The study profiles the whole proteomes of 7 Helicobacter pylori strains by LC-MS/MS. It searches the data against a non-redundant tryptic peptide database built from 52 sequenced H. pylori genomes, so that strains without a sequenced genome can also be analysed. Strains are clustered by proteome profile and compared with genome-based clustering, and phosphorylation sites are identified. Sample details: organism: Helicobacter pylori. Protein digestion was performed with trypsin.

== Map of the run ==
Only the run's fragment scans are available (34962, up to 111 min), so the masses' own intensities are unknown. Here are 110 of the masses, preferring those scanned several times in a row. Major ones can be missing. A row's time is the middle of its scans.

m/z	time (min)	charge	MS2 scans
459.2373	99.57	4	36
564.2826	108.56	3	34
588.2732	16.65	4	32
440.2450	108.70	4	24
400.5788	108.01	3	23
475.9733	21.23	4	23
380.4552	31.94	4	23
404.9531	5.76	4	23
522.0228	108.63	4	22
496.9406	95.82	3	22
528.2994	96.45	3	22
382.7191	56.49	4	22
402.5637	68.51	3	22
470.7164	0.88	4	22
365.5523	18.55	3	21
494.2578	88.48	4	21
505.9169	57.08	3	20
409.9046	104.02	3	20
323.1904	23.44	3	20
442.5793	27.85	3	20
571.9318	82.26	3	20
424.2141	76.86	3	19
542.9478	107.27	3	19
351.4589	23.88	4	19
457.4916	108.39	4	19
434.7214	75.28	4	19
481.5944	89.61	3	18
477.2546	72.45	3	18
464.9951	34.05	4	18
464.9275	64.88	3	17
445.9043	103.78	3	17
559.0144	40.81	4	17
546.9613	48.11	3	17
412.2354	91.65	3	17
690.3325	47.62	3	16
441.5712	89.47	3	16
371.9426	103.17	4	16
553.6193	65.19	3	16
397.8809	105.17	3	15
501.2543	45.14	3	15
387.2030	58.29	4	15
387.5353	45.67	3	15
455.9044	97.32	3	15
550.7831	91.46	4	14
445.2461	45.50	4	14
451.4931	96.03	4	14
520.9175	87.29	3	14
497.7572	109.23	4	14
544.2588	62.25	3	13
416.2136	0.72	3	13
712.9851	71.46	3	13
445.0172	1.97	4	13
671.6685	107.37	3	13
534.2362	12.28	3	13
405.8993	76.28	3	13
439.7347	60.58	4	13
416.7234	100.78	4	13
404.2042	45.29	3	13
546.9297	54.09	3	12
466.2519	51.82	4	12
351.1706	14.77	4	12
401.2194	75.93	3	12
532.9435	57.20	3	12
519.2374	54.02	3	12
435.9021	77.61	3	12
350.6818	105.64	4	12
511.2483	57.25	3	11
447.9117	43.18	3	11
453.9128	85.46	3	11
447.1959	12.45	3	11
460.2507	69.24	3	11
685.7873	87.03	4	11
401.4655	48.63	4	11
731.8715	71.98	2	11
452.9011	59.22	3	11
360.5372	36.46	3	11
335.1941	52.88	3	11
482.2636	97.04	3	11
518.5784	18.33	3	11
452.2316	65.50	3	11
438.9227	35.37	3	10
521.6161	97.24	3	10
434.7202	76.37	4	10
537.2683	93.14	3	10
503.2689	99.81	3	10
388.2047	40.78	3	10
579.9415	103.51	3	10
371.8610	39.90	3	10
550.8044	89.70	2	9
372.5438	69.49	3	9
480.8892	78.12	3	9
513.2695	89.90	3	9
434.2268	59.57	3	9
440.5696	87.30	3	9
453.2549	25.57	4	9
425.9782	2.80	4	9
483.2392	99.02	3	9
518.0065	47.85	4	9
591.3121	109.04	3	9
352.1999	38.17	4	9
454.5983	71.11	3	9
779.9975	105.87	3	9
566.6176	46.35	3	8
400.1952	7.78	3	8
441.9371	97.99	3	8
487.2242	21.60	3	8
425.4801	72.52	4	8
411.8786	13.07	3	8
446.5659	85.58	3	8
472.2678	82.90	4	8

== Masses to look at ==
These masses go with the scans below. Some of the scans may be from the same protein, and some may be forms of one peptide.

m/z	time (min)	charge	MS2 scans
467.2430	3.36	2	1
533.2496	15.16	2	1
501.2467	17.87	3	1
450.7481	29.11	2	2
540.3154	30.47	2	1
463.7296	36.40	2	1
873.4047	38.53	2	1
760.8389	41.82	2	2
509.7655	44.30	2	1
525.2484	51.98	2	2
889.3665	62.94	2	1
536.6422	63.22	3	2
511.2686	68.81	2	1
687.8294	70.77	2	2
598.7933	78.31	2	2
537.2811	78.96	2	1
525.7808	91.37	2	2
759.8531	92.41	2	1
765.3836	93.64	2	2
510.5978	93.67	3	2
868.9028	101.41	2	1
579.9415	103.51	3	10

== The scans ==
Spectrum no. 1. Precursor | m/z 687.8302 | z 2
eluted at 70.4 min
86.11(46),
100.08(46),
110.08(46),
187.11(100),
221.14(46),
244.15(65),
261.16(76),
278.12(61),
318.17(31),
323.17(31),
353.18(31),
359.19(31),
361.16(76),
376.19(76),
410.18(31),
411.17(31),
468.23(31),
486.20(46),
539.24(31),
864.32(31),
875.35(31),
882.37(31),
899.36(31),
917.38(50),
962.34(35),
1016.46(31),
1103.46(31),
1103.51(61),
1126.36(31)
Hits:
1. ATVSVNYTYDNK (high)
Protein: Lipoprotein (HPATCC43504_00154, A0AAD1DAB6)
What each peak is:
- b4, 359.19
- y4, 539.24
- y7-H2O, 899.36
- y7, 917.38
- y8, 1016.46
- y9, 1103.51

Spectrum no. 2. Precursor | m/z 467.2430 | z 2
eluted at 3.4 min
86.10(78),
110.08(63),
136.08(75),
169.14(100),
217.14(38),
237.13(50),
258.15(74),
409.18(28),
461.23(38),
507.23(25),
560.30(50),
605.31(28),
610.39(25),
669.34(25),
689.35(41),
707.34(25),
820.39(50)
Hits:
1. IMEVEGQK (very high)
Protein: Flagellar protein (EC547_02915, A0AB37UZT3)
What each peak is:
- y4, 461.23
- y5, 560.30
- y6, 689.35
- y7, 820.39

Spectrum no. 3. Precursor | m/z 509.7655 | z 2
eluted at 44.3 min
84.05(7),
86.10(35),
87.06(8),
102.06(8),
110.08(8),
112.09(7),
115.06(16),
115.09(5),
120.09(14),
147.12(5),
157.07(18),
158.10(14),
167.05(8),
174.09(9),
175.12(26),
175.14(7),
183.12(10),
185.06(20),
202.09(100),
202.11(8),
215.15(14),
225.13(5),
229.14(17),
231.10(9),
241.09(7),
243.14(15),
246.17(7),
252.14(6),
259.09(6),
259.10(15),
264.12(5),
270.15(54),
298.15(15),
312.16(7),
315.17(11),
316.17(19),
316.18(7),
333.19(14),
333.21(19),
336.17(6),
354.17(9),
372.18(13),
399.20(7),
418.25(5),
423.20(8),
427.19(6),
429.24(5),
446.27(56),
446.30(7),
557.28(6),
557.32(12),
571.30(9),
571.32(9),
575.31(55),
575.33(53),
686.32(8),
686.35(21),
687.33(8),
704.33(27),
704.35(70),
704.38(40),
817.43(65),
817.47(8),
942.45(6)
Hits:
1. SNIEELSAR (very high)
Protein: Glutamine--fructose-6-phosphate aminotransferase [isomerizing] (glmS, O26060)
What each peak is:
- b2-NH3, 185.06
- b3, 315.17
- y3, 333.19
- b4-NH3, 427.19
- y4-NH3, 429.24
- y4, 446.27
- y5, 575.31
- b6, 686.32
- y6-H2O, 686.35
- y6-NH3, 687.33
- y6, 704.35
- y7, 817.43

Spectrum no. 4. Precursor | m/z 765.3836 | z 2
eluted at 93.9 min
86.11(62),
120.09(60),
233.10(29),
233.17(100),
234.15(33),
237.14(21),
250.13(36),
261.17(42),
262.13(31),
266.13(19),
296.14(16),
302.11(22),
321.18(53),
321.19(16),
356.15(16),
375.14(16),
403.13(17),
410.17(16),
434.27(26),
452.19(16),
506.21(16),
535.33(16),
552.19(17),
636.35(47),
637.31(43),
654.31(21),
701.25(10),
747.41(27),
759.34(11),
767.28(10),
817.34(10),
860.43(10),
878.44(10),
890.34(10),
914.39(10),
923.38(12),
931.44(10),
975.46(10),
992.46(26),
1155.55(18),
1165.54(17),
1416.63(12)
Hits:
1. IFNYNNQTTISSK (high)
Protein: TonB-dependent receptor (AM496_06355, A0ABD4B4G9)
What each peak is:
- y3, 321.18
- y4, 434.27
- y6, 636.35
- y8-H2O, 860.43
- y8, 878.44
- y9-NH3, 975.46
- y10, 1155.55

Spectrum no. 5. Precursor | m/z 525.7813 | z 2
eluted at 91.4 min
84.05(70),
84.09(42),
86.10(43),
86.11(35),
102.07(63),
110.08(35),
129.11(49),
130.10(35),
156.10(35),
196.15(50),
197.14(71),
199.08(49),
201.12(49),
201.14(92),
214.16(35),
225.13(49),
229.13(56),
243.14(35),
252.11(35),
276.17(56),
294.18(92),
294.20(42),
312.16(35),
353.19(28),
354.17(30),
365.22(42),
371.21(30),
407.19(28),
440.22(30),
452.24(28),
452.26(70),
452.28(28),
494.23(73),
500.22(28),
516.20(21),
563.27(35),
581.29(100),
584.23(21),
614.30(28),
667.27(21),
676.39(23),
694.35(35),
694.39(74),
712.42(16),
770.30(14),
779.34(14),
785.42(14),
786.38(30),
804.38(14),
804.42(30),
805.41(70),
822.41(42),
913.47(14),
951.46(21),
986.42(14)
Hits:
1. VEQLESAFK (very high)
Protein: Cobalt-zinc-cadmium resistance protein (NCTC13094_00981, A0A377RRZ7)
What each peak is:
- a2, 201.12
- y2-H2O, 276.17
- y2, 294.18
- y3, 365.22
- y4, 452.26
- y5-H2O, 563.27
- y5, 581.29
- y6-H2O, 676.39
- y6, 694.39
- y7-H2O, 804.42
- y7-NH3, 805.41

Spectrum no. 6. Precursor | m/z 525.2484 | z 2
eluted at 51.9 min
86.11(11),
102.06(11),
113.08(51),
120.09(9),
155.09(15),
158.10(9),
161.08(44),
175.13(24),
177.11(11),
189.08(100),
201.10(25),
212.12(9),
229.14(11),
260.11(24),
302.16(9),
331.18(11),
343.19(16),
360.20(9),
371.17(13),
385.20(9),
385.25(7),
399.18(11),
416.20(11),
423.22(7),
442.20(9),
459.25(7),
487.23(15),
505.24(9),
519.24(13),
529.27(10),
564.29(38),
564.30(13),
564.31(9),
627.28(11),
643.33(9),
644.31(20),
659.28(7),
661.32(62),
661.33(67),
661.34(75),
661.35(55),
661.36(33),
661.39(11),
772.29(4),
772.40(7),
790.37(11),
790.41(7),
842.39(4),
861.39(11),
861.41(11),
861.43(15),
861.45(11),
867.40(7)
Hits:
1. GMAEPGFNAR (very high)
Protein: TonB-dependent receptor (AM496_06355, A0ABD4B4G9)
What each peak is:
- imm E, 102.06
- b3, 260.11
- y3, 360.20
- y5, 564.29
- y6-NH3, 644.31
- y6, 661.34
- y7, 790.37
- y8, 861.43

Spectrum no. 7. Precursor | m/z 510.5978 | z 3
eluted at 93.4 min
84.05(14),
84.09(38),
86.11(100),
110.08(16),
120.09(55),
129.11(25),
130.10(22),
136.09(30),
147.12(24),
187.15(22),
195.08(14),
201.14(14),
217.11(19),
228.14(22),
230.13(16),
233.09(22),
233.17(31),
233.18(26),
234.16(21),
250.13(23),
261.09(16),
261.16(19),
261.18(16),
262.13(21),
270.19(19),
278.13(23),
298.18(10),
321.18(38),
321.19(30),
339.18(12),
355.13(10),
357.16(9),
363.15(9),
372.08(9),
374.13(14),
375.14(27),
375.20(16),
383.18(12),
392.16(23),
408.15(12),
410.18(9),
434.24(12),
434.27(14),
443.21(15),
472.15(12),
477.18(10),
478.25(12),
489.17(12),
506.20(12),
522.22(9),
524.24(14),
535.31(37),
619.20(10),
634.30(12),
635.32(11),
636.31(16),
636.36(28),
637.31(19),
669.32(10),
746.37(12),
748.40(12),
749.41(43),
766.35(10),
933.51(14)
Hits:
1. IFNYNNQTTISSK (very high)
Protein: TonB-dependent receptor (AM496_06355, A0ABD4B4G9)
What each peak is:
- a2, 233.17
- b2, 261.16
- y3, 321.18
- b3, 375.20
- y5, 535.31
- b5-H2O, 634.30
- y6, 636.36
- b6, 766.35

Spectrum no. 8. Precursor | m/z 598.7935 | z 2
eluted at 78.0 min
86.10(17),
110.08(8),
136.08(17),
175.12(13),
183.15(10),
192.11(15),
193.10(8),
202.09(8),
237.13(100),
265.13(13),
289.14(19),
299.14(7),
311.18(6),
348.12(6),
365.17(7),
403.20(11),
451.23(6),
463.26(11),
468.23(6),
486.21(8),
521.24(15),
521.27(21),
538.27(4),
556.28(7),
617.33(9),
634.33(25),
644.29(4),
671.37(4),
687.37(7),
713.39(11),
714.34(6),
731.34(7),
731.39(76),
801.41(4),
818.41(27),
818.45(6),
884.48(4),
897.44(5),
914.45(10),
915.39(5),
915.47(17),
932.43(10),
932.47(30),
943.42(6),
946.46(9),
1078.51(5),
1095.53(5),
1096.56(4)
Hits:
1. TYNSPLGGTMR (very high)
Protein: CTP synthase (pyrG, Q9ZM99)
What each peak is:
- y5, 521.24
- y6, 634.33
- y7, 731.39
- y8-NH3, 801.41
- y8, 818.41
- y9-H2O, 914.45
- y9, 932.47
- y10-NH3, 1078.51
- y10, 1095.53

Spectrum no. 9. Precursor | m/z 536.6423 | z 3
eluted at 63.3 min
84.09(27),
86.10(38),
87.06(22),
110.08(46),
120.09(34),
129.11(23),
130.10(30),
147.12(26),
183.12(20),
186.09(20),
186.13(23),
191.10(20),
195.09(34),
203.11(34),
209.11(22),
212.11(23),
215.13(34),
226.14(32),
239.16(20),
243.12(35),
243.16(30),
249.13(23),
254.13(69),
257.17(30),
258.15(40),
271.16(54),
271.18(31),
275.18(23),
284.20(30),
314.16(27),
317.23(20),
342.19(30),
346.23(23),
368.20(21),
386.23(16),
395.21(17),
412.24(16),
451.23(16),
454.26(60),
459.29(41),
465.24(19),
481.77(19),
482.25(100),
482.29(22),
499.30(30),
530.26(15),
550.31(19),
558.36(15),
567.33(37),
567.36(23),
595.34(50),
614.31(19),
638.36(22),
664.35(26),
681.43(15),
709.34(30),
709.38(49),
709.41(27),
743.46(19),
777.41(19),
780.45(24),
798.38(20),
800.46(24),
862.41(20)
Hits:
1. RNPNINVGGGAVIAQK (high)
Protein: TonB-dependent receptor (AM496_06355, A0ABD4B4G9)
What each peak is:
- a1, 129.11
- b2-NH3, 254.13
- y2-NH3, 258.15
- b3, 368.20
- y4, 459.29
- b4, 482.25
- y5, 558.36
- b5, 595.34
- b6, 709.38
- y9, 800.46

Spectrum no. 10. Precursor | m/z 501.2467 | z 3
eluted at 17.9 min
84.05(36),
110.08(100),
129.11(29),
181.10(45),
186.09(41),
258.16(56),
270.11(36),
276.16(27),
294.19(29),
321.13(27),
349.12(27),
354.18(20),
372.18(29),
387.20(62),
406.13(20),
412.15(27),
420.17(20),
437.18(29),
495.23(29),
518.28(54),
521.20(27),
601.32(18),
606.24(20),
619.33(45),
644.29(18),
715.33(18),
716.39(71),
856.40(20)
Hits:
1. ANQGTENAPTLEEK (high)
Protein: Plasminogen-binding protein PgbA (pgbA, Q9ZLW8)
What each peak is:
- y2, 276.16
- internal LEE, 372.18
- y4, 518.28
- y5-H2O, 601.32
- y5, 619.33
- y6, 716.39

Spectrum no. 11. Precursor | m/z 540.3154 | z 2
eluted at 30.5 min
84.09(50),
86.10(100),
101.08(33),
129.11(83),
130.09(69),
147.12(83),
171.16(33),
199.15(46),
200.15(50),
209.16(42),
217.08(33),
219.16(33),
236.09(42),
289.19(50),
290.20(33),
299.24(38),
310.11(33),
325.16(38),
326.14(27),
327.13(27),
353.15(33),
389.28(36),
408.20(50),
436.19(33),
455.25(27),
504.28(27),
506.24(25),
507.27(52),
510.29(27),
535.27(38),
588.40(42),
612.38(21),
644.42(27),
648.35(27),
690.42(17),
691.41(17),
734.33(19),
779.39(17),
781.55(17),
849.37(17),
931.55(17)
Hits:
1. SPNHVLATIK (high)
Protein: DNA polymerase III subunit delta (RGC53_05155, A0AAW8XDD6)
What each peak is:
- a4, 408.20
- b4, 436.19
- a5, 507.27
- b5, 535.27
- y6, 644.42
- b6, 648.35

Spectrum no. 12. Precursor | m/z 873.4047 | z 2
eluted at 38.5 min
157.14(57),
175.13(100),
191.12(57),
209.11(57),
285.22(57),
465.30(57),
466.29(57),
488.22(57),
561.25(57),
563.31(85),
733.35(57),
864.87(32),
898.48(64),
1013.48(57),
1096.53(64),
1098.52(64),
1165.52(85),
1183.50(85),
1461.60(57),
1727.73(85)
Hits:
1. RKYDEAYSLNSEDR (low)
Protein: Sodium:calcium antiporter (AM496_07230, A0ABD4B457), if the peptide is right
What each peak is:
- y4-H2O, 488.22
- y6, 733.35
- b8, 1013.48
- y10-H2O, 1165.52
- y10, 1183.50
- y12, 1461.60

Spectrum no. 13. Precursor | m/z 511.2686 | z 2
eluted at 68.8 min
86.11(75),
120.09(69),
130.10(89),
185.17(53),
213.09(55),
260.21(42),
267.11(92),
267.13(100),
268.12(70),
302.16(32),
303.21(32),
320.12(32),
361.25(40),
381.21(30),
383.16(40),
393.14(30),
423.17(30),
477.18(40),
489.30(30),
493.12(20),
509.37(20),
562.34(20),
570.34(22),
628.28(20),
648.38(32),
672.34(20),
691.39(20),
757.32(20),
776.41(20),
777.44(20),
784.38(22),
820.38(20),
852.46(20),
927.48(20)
Hits: no peptide assigned

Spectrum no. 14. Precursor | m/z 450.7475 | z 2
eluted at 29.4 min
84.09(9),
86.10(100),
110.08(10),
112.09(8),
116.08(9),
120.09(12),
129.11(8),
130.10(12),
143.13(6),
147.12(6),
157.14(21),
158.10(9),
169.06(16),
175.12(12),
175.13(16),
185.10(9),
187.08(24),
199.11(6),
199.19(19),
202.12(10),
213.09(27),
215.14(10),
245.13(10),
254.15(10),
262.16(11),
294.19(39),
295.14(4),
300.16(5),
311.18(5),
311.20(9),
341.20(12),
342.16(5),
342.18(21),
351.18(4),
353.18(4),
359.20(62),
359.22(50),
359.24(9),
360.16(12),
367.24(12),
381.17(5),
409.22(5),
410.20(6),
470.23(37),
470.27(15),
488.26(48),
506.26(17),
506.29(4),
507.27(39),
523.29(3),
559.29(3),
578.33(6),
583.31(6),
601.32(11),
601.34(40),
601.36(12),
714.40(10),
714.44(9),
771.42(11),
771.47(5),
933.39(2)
Hits:
1. EGLIEPSR (very high)
Protein: MerR family transcriptional regulator (ECC12_01440, A0A0B2EBM6)
What each peak is:
- b2-H2O, 169.06
- y1, 175.12
- y2-NH3, 245.13
- y3-H2O, 341.20
- y3-NH3, 342.18
- y3, 359.20
- y4-H2O, 470.23
- y5-H2O, 583.31
- y5, 601.34
- y6, 714.40

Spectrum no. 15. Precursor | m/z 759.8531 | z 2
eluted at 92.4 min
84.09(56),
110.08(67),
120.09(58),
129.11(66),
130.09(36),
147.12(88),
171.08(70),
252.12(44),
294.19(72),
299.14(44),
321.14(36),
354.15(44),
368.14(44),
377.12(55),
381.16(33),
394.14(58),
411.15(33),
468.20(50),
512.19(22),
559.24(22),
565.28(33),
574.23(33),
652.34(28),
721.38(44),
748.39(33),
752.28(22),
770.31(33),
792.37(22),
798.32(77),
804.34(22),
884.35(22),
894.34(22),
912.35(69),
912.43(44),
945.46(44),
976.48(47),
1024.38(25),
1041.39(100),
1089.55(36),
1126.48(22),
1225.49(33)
Hits:
1. [Gln->pyro-Glu]-QNQGYSHNEIAFK (very high)
Protein: Carboxy-S-adenosyl-L-methionine synthase (cmoA, O25150)
What each peak is:
- y2, 294.19
- b3, 354.15
- b4-NH3, 394.14
- b9-H2O 2+, 512.19
- b5, 574.23
- y6, 721.38
- b7, 798.32
- a8, 884.35
- b8-H2O, 894.34
- b8, 912.35
- y8, 945.46
- b9-NH3, 1024.38
- b9, 1041.39

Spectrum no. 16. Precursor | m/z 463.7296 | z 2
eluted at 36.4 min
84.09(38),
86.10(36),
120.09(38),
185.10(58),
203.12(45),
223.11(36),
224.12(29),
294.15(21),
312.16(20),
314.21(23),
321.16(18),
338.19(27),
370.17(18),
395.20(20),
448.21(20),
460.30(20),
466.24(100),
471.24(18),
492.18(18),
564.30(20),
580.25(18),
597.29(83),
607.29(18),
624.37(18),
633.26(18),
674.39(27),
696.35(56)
Hits:
1. ETVMGAYR (very high)
Protein: TonB-dependent receptor (AM496_06355, A0ABD4B4G9)
What each peak is:
- b3-H2O, 312.16
- y2-NH3, 321.16
- y2, 338.19
- y4, 466.24
- y5-NH3, 580.25
- y5, 597.29
- y6, 696.35

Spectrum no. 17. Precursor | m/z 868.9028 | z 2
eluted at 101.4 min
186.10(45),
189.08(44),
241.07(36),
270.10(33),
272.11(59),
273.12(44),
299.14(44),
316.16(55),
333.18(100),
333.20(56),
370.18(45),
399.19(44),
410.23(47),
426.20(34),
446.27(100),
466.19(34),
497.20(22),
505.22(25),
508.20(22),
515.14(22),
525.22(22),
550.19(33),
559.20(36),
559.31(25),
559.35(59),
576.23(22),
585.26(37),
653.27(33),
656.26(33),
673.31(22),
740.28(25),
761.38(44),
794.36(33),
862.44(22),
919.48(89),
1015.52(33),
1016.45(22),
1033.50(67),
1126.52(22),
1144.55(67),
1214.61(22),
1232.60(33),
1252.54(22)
Hits:
1. GMTTNAQNGTSDLLGEK (high)
Protein: Dihydroorotase (pyrC, P56465)
What each peak is:
- y3, 333.18
- y5, 559.35
- y8, 862.44
- y9, 919.48
- y10-H2O, 1015.52
- y10, 1033.50
- y11-NH3, 1144.55
- y12-H2O, 1214.61
- y12, 1232.60

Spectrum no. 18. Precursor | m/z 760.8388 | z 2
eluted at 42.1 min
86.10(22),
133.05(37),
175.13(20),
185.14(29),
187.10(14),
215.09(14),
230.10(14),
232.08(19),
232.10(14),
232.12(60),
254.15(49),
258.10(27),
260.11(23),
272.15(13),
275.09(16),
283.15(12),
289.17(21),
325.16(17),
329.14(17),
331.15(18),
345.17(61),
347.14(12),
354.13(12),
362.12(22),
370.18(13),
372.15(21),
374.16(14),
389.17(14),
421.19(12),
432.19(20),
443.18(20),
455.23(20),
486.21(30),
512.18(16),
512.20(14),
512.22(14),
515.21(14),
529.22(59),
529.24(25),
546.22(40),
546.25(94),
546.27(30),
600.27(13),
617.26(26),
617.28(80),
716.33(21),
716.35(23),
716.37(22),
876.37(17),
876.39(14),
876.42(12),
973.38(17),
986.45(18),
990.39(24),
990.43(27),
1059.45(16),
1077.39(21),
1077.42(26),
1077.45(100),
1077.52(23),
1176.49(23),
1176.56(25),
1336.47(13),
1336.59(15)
Hits:
1. IAC[Carbamidomethyl]VSNC[Carbamidomethyl]VAPC[Carbamidomethyl]NR (very high)
Protein: 2-nitropropane dioxygenase (C2842_03950, A0A0B2E3F3)
What each peak is:
- internal AC[Carbamidomethyl]V, 331.15
- y4-NH3, 529.22
- y4, 546.25
- y5, 617.28
- y6, 716.35
- y7, 876.39
- y8, 990.43
- y9-H2O, 1059.45
- y9, 1077.45

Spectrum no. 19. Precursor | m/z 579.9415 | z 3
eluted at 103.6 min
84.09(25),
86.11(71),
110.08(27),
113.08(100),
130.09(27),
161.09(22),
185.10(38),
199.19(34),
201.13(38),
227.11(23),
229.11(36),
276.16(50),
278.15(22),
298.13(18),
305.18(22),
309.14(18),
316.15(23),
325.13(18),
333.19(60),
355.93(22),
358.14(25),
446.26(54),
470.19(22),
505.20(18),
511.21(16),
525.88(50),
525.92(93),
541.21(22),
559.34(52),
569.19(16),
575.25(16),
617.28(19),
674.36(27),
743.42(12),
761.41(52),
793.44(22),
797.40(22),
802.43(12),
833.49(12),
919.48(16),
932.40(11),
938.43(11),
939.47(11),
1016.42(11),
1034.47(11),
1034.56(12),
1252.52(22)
Hits:
1. GMTTNAQN[Deamidated]GTSDLLGEK (moderate)
2. GMTTNAQNGTSDLLGEK as its M+1 isotope (very low)
3. GMTTN[Deamidated]AQNGTSDLLGEK (very low)
Protein: Dihydroorotase (pyrC, P56465)
What each peak is (top candidate):
- y3-NH3, 316.15
- y4, 446.26
- b5, 505.20
- y5, 559.34
- y6, 674.36
- y7, 761.41
- y9, 919.48

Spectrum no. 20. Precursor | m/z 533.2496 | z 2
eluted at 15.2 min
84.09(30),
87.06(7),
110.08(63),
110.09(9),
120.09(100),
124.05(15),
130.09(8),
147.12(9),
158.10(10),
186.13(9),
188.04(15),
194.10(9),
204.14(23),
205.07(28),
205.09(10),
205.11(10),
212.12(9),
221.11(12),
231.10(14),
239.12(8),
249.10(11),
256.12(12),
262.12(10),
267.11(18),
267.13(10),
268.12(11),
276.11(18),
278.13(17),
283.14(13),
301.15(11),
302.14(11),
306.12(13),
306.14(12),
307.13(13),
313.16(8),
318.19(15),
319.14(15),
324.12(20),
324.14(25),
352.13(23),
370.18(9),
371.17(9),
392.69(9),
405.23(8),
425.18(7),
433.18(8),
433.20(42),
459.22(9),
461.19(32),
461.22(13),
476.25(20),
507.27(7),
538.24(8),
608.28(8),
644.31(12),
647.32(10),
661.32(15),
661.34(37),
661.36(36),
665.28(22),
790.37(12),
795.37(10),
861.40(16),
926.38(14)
Relative to scan 6, the neutral mass is about 16.00 Da heavier. Recurring here: scan 6's y6 and y7. Moved by the same mass: that scan's b3 to 276.11.
Hits:
1. GM[Oxidation]AEPGFNAR (high)
Protein: TonB-dependent receptor (AM496_06355, A0ABD4B4G9)
What each peak is:
- b2, 205.07
- b3, 276.11
- y4, 507.27
- y6-NH3, 644.31
- y6, 661.34
- y7, 790.37

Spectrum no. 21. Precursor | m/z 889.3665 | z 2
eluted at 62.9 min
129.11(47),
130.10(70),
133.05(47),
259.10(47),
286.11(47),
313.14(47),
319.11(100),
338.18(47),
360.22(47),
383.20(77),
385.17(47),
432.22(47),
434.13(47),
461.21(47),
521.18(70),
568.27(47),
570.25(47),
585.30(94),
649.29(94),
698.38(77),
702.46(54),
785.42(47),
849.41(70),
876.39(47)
Hits: not identified

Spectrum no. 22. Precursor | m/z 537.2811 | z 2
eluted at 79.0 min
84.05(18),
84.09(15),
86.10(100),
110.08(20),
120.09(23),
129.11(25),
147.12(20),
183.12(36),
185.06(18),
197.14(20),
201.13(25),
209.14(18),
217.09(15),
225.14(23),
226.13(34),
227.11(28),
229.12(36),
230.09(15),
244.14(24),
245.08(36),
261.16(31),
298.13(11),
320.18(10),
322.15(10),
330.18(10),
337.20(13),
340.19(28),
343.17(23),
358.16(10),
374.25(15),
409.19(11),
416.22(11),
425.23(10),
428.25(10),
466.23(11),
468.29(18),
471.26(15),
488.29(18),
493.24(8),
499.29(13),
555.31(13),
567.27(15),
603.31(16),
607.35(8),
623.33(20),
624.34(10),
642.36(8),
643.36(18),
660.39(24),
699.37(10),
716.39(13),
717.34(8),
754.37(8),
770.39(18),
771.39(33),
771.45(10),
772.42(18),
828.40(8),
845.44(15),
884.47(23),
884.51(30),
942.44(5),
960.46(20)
Hits:
1. LDELDNLNK (high)
Protein: MerR family transcriptional regulator (ECC12_01440, A0A0B2EBM6)
What each peak is:
- b3, 358.16
- y4-NH3, 471.26
- y4, 488.29
- y5, 603.31
- y6-NH3, 699.37
- y6, 716.39
- y7, 845.44
- y8, 960.46

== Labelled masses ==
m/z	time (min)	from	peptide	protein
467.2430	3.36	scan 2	IMEVEGQK	Flagellar protein (A0AB37UZT3)
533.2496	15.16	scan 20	GM[Oxidation]AEPGFNAR	TonB-dependent receptor (A0ABD4B4G9)
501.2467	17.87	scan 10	ANQGTENAPTLEEK	pgbA
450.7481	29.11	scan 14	EGLIEPSR	MerR family transcriptional regulator (A0A0B2EBM6)
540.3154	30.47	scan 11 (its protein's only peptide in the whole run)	SPNHVLATIK	DNA polymerase III subunit delta (A0AAW8XDD6) (rests on one peptide)
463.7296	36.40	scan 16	ETVMGAYR	TonB-dependent receptor (A0ABD4B4G9)
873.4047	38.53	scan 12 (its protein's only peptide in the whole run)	RKYDEAYSLNSEDR (uncertain)	Sodium:calcium antiporter (A0ABD4B457), if the peptide is right (rests on one peptide)
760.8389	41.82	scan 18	IAC[Carbamidomethyl]VSNC[Carbamidomethyl]VAPC[Carbamidomethyl]NR	2-nitropropane dioxygenase (A0A0B2E3F3)
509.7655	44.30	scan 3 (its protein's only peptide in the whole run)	SNIEELSAR	glmS (rests on one peptide)
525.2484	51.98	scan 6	GMAEPGFNAR	TonB-dependent receptor (A0ABD4B4G9)
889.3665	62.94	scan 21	unknown	-
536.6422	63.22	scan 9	RNPNINVGGGAVIAQK	TonB-dependent receptor (A0ABD4B4G9)
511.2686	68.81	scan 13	unknown	-
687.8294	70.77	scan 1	ATVSVNYTYDNK	Lipoprotein (A0AAD1DAB6)
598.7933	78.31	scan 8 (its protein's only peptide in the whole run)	TYNSPLGGTMR	pyrG (rests on one peptide)
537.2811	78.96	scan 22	LDELDNLNK	MerR family transcriptional regulator (A0A0B2EBM6)
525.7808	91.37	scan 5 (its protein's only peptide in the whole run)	VEQLESAFK	Cobalt-zinc-cadmium resistance protein (A0A377RRZ7) (rests on one peptide)
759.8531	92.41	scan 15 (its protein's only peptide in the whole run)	[Gln->pyro-Glu]-QNQGYSHNEIAFK	cmoA (rests on one peptide)
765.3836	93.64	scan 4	IFNYNNQTTISSK	TonB-dependent receptor (A0ABD4B4G9)
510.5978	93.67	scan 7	IFNYNNQTTISSK	TonB-dependent receptor (A0ABD4B4G9)
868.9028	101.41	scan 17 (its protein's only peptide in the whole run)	GMTTNAQNGTSDLLGEK	pyrC (rests on one peptide)
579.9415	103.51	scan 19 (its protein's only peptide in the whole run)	GMTTNAQN[Deamidated]GTSDLLGEK (uncertain)	pyrC (rests on one peptide)

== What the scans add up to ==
- Scans 4, 6, 7, 9, 16 and 20: 4 peptides of TonB-dependent receptor (AM496_06355, A0ABD4B4G9). These scans cover residues 58-70, 86-101, 195-202 and 795-804 of its 811 residues.
- Scans 14 and 22: 2 peptides of MerR family transcriptional regulator (ECC12_01440, A0A0B2EBM6). These scans cover residues 31-38 and 81-89 of its 123 residues.